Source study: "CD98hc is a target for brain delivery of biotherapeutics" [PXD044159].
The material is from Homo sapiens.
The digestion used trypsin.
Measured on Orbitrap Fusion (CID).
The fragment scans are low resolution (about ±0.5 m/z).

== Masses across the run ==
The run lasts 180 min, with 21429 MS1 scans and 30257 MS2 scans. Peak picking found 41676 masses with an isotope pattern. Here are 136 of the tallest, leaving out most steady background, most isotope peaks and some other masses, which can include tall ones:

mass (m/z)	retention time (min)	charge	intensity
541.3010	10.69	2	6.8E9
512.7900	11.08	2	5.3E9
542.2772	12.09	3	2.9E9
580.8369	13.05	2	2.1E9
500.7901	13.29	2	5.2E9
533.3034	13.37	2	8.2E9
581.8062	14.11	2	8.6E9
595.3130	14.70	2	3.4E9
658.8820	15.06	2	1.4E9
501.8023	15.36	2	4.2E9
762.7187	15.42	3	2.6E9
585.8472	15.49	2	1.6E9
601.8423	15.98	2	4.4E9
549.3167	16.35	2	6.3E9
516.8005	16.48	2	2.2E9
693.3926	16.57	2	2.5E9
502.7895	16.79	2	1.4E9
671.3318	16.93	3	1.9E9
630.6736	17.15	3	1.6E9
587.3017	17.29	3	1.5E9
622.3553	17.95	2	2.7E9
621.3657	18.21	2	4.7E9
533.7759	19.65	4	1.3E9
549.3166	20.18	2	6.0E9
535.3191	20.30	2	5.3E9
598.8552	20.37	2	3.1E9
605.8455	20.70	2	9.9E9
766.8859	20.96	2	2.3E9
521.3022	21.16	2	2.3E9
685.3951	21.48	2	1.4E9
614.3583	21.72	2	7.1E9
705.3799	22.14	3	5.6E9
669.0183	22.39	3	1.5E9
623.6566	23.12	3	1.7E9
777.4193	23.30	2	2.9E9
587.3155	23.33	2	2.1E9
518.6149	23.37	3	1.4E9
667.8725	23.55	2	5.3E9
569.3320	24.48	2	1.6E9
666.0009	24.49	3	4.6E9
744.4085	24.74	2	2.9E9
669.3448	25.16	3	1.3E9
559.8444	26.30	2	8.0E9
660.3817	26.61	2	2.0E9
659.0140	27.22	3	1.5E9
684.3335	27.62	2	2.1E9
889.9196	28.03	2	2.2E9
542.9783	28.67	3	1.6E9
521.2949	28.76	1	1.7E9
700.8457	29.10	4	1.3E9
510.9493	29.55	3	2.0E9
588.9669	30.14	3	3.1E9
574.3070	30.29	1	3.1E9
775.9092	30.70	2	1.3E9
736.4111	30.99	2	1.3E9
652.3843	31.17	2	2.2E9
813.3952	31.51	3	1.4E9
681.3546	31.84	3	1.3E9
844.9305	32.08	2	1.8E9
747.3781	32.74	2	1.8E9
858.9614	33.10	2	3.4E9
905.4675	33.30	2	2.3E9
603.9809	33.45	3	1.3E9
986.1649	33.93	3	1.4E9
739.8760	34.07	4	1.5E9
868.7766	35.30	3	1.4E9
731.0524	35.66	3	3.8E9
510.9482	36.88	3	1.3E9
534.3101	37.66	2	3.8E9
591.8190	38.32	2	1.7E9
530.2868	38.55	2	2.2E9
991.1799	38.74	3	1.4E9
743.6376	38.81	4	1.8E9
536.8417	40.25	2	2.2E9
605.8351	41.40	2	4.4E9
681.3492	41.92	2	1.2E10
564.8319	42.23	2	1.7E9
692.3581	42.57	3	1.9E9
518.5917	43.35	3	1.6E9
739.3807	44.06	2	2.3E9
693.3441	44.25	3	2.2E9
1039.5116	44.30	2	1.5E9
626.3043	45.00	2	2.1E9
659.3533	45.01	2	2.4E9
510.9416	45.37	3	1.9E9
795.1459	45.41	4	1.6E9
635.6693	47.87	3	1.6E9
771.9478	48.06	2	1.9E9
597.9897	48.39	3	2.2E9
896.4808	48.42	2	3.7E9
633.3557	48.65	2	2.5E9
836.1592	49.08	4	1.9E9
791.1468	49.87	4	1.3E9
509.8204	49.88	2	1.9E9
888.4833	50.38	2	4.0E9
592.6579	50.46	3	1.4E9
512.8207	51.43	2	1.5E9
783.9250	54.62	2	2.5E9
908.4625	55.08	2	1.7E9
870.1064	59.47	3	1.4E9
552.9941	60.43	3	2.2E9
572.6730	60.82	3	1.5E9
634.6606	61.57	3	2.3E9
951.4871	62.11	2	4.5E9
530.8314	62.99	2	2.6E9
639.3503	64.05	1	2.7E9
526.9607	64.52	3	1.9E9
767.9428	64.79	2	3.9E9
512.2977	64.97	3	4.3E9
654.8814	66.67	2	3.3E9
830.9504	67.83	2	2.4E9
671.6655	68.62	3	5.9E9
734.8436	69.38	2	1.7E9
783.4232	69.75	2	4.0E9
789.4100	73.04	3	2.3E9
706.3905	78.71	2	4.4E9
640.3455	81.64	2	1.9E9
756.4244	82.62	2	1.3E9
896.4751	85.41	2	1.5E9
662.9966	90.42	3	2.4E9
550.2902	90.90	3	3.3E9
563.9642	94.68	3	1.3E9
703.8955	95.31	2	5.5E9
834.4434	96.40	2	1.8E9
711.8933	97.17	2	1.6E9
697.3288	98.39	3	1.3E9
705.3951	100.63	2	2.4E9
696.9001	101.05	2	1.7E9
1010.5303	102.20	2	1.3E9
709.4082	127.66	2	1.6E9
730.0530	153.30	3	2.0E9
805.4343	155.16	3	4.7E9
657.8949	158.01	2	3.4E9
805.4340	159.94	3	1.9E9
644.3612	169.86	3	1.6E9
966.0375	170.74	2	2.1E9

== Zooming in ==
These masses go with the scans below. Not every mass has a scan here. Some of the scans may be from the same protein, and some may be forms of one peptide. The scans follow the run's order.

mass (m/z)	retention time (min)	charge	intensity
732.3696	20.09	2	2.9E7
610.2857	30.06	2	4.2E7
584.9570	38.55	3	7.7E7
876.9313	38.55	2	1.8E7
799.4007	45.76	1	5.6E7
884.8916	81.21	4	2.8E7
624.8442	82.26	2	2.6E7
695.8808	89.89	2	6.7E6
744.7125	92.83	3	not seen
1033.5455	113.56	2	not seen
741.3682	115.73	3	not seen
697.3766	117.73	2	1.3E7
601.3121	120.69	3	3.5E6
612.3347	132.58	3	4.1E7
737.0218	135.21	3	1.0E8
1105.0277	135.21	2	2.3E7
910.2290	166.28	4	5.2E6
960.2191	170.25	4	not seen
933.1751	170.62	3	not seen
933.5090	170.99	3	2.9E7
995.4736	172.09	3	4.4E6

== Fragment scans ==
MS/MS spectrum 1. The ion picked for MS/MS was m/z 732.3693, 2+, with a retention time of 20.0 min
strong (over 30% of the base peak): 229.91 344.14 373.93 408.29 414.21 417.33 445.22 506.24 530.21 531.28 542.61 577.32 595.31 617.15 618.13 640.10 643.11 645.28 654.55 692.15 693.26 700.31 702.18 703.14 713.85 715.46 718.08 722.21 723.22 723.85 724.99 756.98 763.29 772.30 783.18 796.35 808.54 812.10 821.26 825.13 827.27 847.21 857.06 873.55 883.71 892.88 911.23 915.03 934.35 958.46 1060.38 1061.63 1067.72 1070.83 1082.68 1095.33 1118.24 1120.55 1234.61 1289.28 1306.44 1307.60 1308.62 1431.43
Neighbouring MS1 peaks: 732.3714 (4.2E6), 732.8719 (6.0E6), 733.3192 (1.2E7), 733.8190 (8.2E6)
Labelled peaks:
  506.24 y4
  692.15 y6
  958.46 b6
  723.22 p-H2O²⁺
  772.30 b4
  530.21 b2
  821.26 y7
  643.11 b3
  344.14 b1
  934.35 y8
  1095.33 b7
  1120.55 y9
Putative peptide: (tmt)-NWLEGEHHGR [almost certain, 99%]

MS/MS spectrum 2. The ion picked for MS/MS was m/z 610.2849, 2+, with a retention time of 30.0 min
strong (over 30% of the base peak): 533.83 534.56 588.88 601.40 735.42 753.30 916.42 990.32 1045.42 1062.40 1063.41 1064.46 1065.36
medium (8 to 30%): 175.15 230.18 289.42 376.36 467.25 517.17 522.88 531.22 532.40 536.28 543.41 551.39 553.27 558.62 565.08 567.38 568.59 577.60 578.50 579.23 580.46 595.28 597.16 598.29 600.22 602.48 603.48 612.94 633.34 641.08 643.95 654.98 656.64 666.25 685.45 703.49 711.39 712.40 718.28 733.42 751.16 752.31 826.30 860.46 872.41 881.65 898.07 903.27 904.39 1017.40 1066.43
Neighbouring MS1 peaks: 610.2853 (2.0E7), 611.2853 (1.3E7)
Labelled peaks:
  601.40 p-H2O²⁺
  1045.42 b7
  753.30 b5
  916.42 b6
  579.23 b3
  903.27 y7
  175.15 y1
  666.25 b4
  1017.40 a7
  467.25 y3
Putative peptide: (tmt)-SMMSSYER [more likely than not, 65%] or something unlisted [less likely, 35%]

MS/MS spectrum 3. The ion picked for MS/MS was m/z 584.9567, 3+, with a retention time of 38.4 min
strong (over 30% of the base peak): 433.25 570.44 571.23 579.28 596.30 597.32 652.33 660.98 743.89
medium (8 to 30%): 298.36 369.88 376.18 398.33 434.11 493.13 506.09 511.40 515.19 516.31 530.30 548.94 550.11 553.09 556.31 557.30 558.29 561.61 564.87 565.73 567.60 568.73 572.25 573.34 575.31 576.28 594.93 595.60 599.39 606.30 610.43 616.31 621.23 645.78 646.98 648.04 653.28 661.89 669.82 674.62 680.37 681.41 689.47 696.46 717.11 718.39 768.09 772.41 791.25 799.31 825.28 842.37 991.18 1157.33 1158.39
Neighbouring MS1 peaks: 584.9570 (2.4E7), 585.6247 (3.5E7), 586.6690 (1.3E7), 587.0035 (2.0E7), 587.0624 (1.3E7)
Labelled peaks:
  596.30 y3
  743.89 y11²⁺
  570.44 b10-H2O²⁺
  660.98 b11²⁺
  433.25 y2
  689.47 b12²⁺
  376.18 y1
  1157.33 b10
Putative peptide: EHYPNGVC(cam)TVYGK(tmt) [almost certain, 99%]

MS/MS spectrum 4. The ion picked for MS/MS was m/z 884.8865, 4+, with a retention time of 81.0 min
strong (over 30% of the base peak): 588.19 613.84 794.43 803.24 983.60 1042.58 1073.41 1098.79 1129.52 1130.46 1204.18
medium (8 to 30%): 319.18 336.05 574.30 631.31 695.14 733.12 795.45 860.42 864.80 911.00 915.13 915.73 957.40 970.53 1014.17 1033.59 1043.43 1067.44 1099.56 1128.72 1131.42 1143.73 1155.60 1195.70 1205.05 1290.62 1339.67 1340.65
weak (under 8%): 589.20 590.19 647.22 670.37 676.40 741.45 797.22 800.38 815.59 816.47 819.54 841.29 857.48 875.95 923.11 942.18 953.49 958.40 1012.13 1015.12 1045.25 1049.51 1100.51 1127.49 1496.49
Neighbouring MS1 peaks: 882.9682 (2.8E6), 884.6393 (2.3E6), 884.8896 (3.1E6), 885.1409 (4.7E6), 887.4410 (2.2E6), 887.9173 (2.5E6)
Labelled peaks:
  803.24 y22³⁺
  1129.52 b8
  1042.58 y19²⁺
  1204.18 y22²⁺
  983.60 b24³⁺
  613.84 b9²⁺
  1073.41 b27³⁺
  1130.46 b8 iso1
  794.43 b5
  588.19 y6
  1098.79 y20²⁺
  1014.17 y18²⁺
  733.12 y20³⁺
  1339.67 b10
  970.53 y17²⁺
  1033.59 b17²⁺ or y19-H2O²⁺
  1155.60 y21²⁺
  319.18 y3
  631.31 b4
  795.45 b5 iso1
  574.30 b3
  957.40 b6
  860.42 y24³⁺
  1340.65 b10 iso1
  589.20 y6 iso1
  647.22 y17³⁺
  676.40 y18³⁺
  958.40 b6 iso1
  953.49 b16²⁺
  800.38 y8
  1049.51 y29³⁺
Putative peptide: (tmt)-C(cam)LAGYYGDPIIGSGDHC(cam)RPC(cam)PC(cam)PDGPDSGR picked at isotope +1 [about even, 45%] or (tmt)-C(cam)LAGYYGDPIIGSGDHC(cam)R(cit)PC(cam)PC(cam)PDGPDSGR [less likely, 35%] or something unlisted [less likely, 20%]
Either deamidation, or the instrument picked a heavier isotope.

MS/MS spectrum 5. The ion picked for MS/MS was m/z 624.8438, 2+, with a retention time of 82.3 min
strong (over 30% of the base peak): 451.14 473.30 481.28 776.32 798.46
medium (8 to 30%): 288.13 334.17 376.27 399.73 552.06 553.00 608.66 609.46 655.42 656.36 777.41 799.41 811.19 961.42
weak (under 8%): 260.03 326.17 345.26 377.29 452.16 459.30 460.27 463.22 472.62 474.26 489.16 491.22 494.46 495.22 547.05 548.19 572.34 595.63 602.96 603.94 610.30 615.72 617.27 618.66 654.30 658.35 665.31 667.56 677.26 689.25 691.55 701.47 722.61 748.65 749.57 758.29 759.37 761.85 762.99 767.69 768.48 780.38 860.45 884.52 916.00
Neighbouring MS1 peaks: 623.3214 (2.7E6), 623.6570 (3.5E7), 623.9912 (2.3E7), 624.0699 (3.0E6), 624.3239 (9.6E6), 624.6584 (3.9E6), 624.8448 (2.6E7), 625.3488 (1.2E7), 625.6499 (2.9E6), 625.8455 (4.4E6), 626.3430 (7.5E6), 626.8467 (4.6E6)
Labelled peaks:
  798.46 y5
  481.28 y6²⁺
  473.30 y2
  776.32 b6
  451.14 b3
  288.13 b2
  399.73 y5²⁺
  961.42 y6
  799.41 y5 iso1
  376.27 y1
  777.41 b6 iso1
  260.03 a2
  474.26 y2 iso1
  677.26 b5
  758.29 b6-H2O
  572.34 y3
  701.47 y4
  452.16 b3 iso1
  780.38 y5-H2O
Putative peptide: TWYPEVPK(tmt) [almost certain, 99%]

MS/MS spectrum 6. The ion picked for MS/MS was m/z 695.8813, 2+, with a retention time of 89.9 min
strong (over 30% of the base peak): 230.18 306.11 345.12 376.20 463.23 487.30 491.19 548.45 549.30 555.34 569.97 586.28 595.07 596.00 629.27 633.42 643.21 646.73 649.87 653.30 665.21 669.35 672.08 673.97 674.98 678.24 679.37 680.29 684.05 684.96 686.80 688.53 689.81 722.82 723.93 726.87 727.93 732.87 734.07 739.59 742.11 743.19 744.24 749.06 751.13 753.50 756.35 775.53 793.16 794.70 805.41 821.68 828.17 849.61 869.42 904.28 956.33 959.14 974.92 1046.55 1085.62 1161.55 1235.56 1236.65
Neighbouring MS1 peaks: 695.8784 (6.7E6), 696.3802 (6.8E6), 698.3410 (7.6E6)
Labelled peaks:
  686.80 p-H2O²⁺
  306.11 y2
  1085.62 b9
  586.28 b4
  345.12 b1
  1046.55 y10
  487.30 b3
  805.41 y7
Putative peptide: (tmt)-DAAVGTLVEMR [almost certain, 99%]

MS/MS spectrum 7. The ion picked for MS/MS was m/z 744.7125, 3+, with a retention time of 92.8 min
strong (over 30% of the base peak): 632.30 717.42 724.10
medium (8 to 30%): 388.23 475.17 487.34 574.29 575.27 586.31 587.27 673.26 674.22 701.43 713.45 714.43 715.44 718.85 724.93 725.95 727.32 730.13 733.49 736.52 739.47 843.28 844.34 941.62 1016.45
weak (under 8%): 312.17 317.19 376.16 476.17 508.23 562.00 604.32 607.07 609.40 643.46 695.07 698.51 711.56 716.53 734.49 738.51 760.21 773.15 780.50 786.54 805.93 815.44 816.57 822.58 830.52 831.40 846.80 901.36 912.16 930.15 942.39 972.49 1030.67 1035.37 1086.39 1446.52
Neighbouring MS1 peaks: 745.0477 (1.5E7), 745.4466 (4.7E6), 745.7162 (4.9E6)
Labelled peaks:
  724.10 b12²⁺
  475.17 y3
  388.23 a2
  673.26 y5
  714.43 b6
  586.31 b4
  574.29 y4
  843.28 b7
  487.34 b3
  609.40 b10²⁺
  312.17 y2
  643.46 b5
  972.49 b8
  317.19 b1
  1086.39 b9
  508.23 y8²⁺
  901.36 y7
  780.50 b13²⁺
  1446.52 b12
Putative peptide: (tmt)-SVAVGAEENMNDIVVYHR [almost certain, 99%]

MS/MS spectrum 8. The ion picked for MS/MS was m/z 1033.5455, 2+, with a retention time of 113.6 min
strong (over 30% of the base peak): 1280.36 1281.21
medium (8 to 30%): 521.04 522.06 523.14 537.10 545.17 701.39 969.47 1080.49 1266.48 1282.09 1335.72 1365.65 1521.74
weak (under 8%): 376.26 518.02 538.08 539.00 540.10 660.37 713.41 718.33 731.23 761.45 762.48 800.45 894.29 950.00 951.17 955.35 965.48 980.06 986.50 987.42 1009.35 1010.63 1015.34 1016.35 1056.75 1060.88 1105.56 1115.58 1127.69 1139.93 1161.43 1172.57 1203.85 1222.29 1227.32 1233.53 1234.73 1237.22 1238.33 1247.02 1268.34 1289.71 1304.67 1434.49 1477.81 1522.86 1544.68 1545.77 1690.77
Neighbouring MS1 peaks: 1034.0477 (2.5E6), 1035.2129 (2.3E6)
Labelled peaks:
  701.39 y4
  1365.65 b10
  545.17 b3
  1266.48 b9
  969.47 y6-NH3
  1080.49 b8
  1521.74 y11
  1335.72 y9
  986.50 y6
  894.29 b6
  376.26 y1
  731.23 b5
  1172.57 y8
  800.45 y5
  1115.58 y7
  713.41 b5-H2O
  1522.86 y11 iso1
  987.42 y6 iso1
  761.45 y11²⁺
Putative peptide: (tmt)-EADSVYGEWVPVEK(tmt) [almost certain, 99%]

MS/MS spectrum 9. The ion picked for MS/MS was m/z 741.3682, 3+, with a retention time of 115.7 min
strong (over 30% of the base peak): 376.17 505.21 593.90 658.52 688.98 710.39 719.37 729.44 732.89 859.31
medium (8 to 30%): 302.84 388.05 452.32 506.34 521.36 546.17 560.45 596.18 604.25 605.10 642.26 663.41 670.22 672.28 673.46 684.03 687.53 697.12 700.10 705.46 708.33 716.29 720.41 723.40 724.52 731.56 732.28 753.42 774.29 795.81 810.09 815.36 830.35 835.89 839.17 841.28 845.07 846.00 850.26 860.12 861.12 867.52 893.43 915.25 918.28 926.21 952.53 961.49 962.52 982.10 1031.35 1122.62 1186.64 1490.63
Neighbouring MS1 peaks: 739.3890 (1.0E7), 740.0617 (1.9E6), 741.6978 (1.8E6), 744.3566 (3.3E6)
Labelled peaks:
  505.21 y2
  859.31 b15²⁺
  688.98 y9²⁺
  376.17 y1
  1031.35 b9
  732.28 y4
  642.26 b6-H2O
  596.18 y8²⁺
  604.25 y3
  850.26 b15-H2O²⁺
  302.84 y3²⁺
  839.17 y12²⁺
  774.29 b7
  810.09 b14²⁺
  546.17 b5
  1490.63 b13
  672.28 b12-H2O²⁺
  506.34 y2 iso1
Putative peptide: MVSDINNAWGC(cam)LEQVEK(tmt) [highly likely, 90%]

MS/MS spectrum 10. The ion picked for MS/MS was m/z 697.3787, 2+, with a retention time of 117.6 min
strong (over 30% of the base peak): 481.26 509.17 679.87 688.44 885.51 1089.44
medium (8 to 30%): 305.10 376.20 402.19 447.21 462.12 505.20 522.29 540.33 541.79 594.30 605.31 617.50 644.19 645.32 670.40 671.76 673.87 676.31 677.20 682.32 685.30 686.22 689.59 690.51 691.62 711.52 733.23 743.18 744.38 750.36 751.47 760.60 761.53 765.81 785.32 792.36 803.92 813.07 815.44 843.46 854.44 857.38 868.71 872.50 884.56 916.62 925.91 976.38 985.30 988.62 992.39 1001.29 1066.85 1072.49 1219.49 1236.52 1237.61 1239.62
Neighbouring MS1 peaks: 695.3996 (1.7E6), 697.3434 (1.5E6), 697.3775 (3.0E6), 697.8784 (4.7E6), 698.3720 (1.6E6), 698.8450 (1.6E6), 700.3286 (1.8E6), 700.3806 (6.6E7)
Labelled peaks:
  688.44 p-H2O²⁺
  872.50 b6
  644.19 b4
  522.29 y4
  750.36 y6
  743.18 b5
  402.19 b2
  305.10 y2-NH3
  505.20 y4-NH3
  1072.49 b8
  854.44 b6-H2O
  985.30 b7
  992.39 y8
  1219.49 b9
Putative peptide: (tmt)-GDLEVELSFR [almost certain, 99%]

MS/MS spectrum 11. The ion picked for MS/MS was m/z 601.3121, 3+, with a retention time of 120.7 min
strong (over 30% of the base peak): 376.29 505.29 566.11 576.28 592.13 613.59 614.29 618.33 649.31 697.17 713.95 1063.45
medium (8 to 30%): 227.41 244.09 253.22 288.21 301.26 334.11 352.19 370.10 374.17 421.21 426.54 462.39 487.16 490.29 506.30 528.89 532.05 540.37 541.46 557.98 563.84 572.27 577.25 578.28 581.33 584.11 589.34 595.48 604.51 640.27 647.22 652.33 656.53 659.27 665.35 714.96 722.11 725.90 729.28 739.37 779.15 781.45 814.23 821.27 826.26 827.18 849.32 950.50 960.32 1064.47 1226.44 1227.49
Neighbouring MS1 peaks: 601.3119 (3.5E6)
Labelled peaks:
  649.31 b12²⁺
  505.29 y2
  376.29 y1
  613.59 b11²⁺
  713.95 b13²⁺
  576.28 y3
  1063.45 b10
  725.90 y11²⁺
  1064.47 b10 iso1
  506.30 y2 iso1
  577.25 y3 iso1
  1226.44 b11
  739.37 y4
  950.50 b9
  352.19 b3
  1227.49 b11 iso1
  640.27 b12-H2O²⁺
  821.27 b8
  253.22 y2²⁺
  334.11 b3-H2O
  421.21 a4
  595.48 p-H2O³⁺
Putative peptide: FGFPEGSVELYAEK(tmt) [almost certain, 99%]

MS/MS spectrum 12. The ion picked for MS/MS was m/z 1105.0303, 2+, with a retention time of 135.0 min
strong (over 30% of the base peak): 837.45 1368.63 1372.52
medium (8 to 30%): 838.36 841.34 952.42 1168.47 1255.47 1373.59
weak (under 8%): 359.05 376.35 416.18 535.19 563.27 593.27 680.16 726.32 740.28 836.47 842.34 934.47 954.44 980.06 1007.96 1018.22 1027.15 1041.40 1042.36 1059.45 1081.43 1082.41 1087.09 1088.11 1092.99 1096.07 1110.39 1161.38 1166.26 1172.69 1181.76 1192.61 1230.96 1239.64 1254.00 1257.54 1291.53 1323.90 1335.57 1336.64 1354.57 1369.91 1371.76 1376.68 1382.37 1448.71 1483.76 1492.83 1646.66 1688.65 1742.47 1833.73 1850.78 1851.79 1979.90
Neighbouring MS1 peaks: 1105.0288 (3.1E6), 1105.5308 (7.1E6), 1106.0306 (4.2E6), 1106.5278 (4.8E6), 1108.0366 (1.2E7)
Labelled peaks:
  1372.52 b10
  837.45 y5
  1368.63 y10
  841.34 b5
  1373.59 b10 iso1
  1255.47 y9
  1168.47 y8
  952.42 y6
  838.36 y5 iso1
  1257.54 b9
  954.44 b6
  1483.76 y11
  1354.57 b10-H2O
  1646.66 y12
  593.27 y3
  563.27 b3
  726.32 b4
  1041.40 b7
  842.34 b5 iso1
  1850.78 y14
  1110.39 b8-H2O
  535.19 a3
  1081.43 y7
  1851.79 y14 iso1
  1096.07 p-H2O²⁺
  1042.36 b7 iso1
  1239.64 b9-H2O
  376.35 y1
  740.28 y4
  416.18 b2
  1082.41 y7 iso1
  934.47 y6-H2O
Putative peptide: (tmt)-EGFYDLSSEDPFGC(cam)K(tmt) [almost certain, 99%]

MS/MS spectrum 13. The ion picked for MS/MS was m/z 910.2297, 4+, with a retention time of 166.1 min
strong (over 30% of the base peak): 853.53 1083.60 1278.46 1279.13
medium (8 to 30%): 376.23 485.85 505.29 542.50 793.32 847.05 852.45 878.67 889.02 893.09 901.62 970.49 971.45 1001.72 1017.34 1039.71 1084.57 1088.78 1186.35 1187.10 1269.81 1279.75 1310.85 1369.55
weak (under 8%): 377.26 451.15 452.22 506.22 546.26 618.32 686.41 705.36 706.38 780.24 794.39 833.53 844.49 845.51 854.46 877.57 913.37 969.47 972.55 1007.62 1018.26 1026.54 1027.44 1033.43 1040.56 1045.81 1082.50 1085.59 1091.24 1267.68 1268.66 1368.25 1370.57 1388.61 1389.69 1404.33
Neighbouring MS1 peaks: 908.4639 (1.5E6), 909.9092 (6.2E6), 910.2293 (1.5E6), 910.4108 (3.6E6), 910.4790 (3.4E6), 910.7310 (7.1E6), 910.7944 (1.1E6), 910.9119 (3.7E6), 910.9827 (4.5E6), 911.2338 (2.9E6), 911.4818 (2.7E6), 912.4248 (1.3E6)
Labelled peaks:
  1278.46 y22²⁺
  1083.60 b8
  1084.57 b8 iso1
  970.49 b7
  505.29 y2
  542.50 b8²⁺
  971.45 b7 iso1
  485.85 b7²⁺
  376.23 y1
  1001.72 y16²⁺
  1186.35 y20²⁺
  1310.85 b23²⁺
  1267.68 b10
  705.36 y4
  618.32 y3
  1268.66 b10 iso1
  506.22 y2 iso1
  845.51 b15-H2O²⁺
  833.53 y5
  913.37 b6
Putative peptide: (tmt)-VLENVEGLPSPGSQAAEDLQQDINAQSLEK(tmt) [highly likely, 90%]

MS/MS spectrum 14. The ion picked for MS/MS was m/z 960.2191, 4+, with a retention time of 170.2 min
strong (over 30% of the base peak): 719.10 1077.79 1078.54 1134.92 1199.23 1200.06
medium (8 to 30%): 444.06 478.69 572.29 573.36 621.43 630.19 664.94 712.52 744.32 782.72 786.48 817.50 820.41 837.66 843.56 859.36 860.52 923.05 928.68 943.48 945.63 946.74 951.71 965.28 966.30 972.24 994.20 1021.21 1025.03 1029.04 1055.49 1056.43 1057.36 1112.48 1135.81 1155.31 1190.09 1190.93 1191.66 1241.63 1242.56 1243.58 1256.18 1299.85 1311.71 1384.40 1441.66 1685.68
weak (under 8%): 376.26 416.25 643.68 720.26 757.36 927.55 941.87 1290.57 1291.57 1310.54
Labelled peaks:
  1077.79 y19²⁺
  1134.92 y20²⁺
  1200.06 b22-H2O²⁺
  1199.23 y21²⁺
  719.10 y19³⁺
  1055.49 b9
  1241.63 b11
  965.28 y17²⁺
  859.36 b7
  1056.43 b9 iso1
  1242.56 b11 iso1
  928.68 y25³⁺
  572.29 b4
  621.43 b11²⁺
  664.94 b12²⁺
  1112.48 b10
  1685.68 y15-H2O
  945.63 y7
  837.66 y22³⁺
  1029.04 y18²⁺
  1190.09 y21-H2O²⁺
  744.32 b6
  1441.66 b13 or y26²⁺
  416.25 b2
  643.68 y17³⁺
  927.55 y7-H2O
  1310.54 b12-H2O
Putative peptide: (tmt)-SVGVGDDPVGESLENPQPQAPLGMMTGLDHYIER [highly likely, 90%]

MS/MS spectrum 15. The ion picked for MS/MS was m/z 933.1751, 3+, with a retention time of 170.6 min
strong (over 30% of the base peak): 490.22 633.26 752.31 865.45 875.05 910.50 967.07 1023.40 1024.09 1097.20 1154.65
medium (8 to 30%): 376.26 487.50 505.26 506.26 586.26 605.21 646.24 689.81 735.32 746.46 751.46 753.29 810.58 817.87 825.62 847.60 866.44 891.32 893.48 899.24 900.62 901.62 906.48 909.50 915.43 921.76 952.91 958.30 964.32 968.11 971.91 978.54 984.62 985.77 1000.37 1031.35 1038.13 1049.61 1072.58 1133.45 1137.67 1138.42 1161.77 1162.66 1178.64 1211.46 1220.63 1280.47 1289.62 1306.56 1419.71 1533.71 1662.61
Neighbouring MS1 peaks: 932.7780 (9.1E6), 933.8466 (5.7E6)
Labelled peaks:
  967.07 b15²⁺
  910.50 b14²⁺
  752.31 y4
  1023.40 b16²⁺
  865.45 y5
  1097.20 b17²⁺
  875.05 b13²⁺
  1154.65 b18²⁺
  633.26 b9²⁺
  490.22 y2
  746.46 b11²⁺
  978.54 y6
  810.58 b12²⁺
  586.26 b3
  605.21 y3
  689.81 b10²⁺
  1137.67 b8
  1049.61 y7
  376.26 y1
  1306.56 y9
  901.62 b14-H2O²⁺
  735.32 y4-NH3
  1211.46 b19²⁺
  1178.64 y8
  753.29 y4 iso1
  866.44 y5 iso1
  1000.37 b7
  1289.62 y9-NH3
  1419.71 y10
Putative peptide: (tmt)-IDQLEGDHQLIQEALIFDNK(tmt) [almost certain, 99%]

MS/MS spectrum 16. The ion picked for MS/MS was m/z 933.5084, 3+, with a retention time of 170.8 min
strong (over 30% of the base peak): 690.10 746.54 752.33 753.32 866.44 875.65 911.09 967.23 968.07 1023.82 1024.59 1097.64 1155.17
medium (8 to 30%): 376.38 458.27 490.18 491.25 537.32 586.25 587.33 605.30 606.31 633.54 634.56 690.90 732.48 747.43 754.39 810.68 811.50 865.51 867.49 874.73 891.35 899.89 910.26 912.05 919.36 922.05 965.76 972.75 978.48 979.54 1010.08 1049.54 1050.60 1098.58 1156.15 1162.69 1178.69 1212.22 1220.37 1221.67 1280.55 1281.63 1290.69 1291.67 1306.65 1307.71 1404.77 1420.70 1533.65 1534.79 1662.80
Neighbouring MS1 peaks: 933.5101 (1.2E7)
Compared with scan 15, this peptide measures about 1.00 Da heavier. Recurring here: that scan's y1, y2, y3, y4, y5, y6, y7 and y8.
Labelled peaks:
  967.23 b15²⁺
  911.09 b14²⁺
  1023.82 b16²⁺
  752.33 y4
  1097.64 b17²⁺
  875.65 b13²⁺
  1155.17 b18²⁺
  690.10 b10²⁺
  746.54 b11²⁺
  866.44 b13-H2O²⁺
  865.51 y5
  633.54 b9²⁺
  605.30 y3
  490.18 y2
  1212.22 b19²⁺
  978.48 y6
  1307.71 y9
  1049.54 y7
  586.25 b3
  376.38 y1
  899.89 y13²⁺
  458.27 b2
  1178.69 y8
  1420.70 y10
  1533.65 y11
  1290.69 y9-NH3
Putative peptide: (tmt)-IDQLEGDHQLIQ(deam)EALIFDNK(tmt) [highly likely, 85%] or something unlisted [less likely, 15%]

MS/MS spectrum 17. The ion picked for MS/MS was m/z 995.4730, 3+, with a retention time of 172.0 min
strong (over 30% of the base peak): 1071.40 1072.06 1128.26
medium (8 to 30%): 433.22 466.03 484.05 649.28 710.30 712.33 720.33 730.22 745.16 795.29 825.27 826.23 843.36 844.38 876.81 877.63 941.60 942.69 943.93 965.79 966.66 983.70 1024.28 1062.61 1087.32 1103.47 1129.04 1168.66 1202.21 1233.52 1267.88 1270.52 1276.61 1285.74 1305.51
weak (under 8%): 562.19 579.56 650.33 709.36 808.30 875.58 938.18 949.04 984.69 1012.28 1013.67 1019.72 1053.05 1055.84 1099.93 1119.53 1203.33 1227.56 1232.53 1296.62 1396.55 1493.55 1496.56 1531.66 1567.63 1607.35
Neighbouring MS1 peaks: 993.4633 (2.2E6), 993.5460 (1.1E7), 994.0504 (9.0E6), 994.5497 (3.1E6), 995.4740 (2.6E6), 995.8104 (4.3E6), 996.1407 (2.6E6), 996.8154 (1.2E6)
Labelled peaks:
  1128.26 y17²⁺
  1071.40 y16²⁺
  825.27 b8-H2O
  843.36 b8
  1062.61 y16-H2O²⁺
  649.28 y4
  433.22 y2
  1168.66 b20²⁺ or y18-H2O²⁺
  844.38 b8 iso1
  1285.74 y20²⁺
  730.22 b7
  876.81 y13²⁺
  712.33 b7-H2O
  1276.61 b22²⁺ or y20-H2O²⁺
  720.33 y5
  1103.47 b10
  826.23 b8-H2O iso1
  941.60 y14²⁺
  795.29 y12²⁺
  1270.52 y9
  1305.51 b23²⁺
  1567.63 b14
  562.19 y3
  650.33 y4 iso1
  1232.53 b11
  1496.56 b13
  709.36 y10²⁺
Putative peptide: LDSVESVLPYEYTAFDFC(cam)QASEGK(tmt) [almost certain, 99%]

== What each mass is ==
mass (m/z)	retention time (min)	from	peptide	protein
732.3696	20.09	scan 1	(tmt)-NWLEGEHHGR	SORBS3
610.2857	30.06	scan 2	(tmt)-SMMSSYER (uncertain)	SON, if the peptide is right
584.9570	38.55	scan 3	EHYPNGVC(cam)TVYGK(tmt)	CAPZA2
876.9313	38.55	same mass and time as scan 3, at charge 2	EHYPNGVC(cam)TVYGK(tmt)	CAPZA2
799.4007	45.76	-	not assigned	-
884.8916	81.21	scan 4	(tmt)-C(cam)LAGYYGDPIIGSGDHC(cam)RPC(cam)PC(cam)PDGPDSGR picked at isotope +1 (uncertain)	LAMB1
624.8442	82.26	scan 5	TWYPEVPK(tmt)	C4BPA
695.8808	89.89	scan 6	(tmt)-DAAVGTLVEMR	KANK1
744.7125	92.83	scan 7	(tmt)-SVAVGAEENMNDIVVYHR	KANK1
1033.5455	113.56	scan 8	(tmt)-EADSVYGEWVPVEK(tmt)	SON
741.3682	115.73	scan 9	MVSDINNAWGC(cam)LEQVEK(tmt)	ACTN1
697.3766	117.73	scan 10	(tmt)-GDLEVELSFR	SORBS3
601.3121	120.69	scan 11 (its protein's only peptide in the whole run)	FGFPEGSVELYAEK(tmt)	RPS3 (rests on one peptide)
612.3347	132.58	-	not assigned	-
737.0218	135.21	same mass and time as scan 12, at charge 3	(tmt)-EGFYDLSSEDPFGC(cam)K(tmt)	LAMB1
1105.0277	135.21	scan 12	(tmt)-EGFYDLSSEDPFGC(cam)K(tmt)	LAMB1
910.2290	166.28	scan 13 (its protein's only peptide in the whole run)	(tmt)-VLENVEGLPSPGSQAAEDLQQDINAQSLEK(tmt)	PREX1 (rests on one peptide)
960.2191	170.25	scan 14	(tmt)-SVGVGDDPVGESLENPQPQAPLGMMTGLDHYIER	KANK1
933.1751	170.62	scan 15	(tmt)-IDQLEGDHQLIQEALIFDNK(tmt)	ACTN1
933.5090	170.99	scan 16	(tmt)-IDQLEGDHQLIQ(deam)EALIFDNK(tmt)	ACTN1
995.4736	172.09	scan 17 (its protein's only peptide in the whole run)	LDSVESVLPYEYTAFDFC(cam)QASEGK(tmt)	TM9SF2 (rests on one peptide)

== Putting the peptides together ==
- Scans 1 and 10: 2 peptides of Vinexin (SORBS3, O60504). These scans cover residues 416-425 and 467-476 of its 671 residues.
- Scans 4 and 12: 2 peptides of Laminin subunit beta-1 (LAMB1, P07942). These scans cover residues 442-456 and 898-927 of its 1786 residues.
- Scans 6, 7 and 14: 3 peptides of KN motif and ankyrin repeat domain-containing protein 1 (KANK1, Q14678). These scans cover residues 400-417, 424-434 and 796-829 of its 1352 residues.
- Scans 9, 15 and 16: 2 peptides of Alpha-actinin-1 (ACTN1, P12814). These scans cover residues 360-376 and 685-704 of its 892 residues.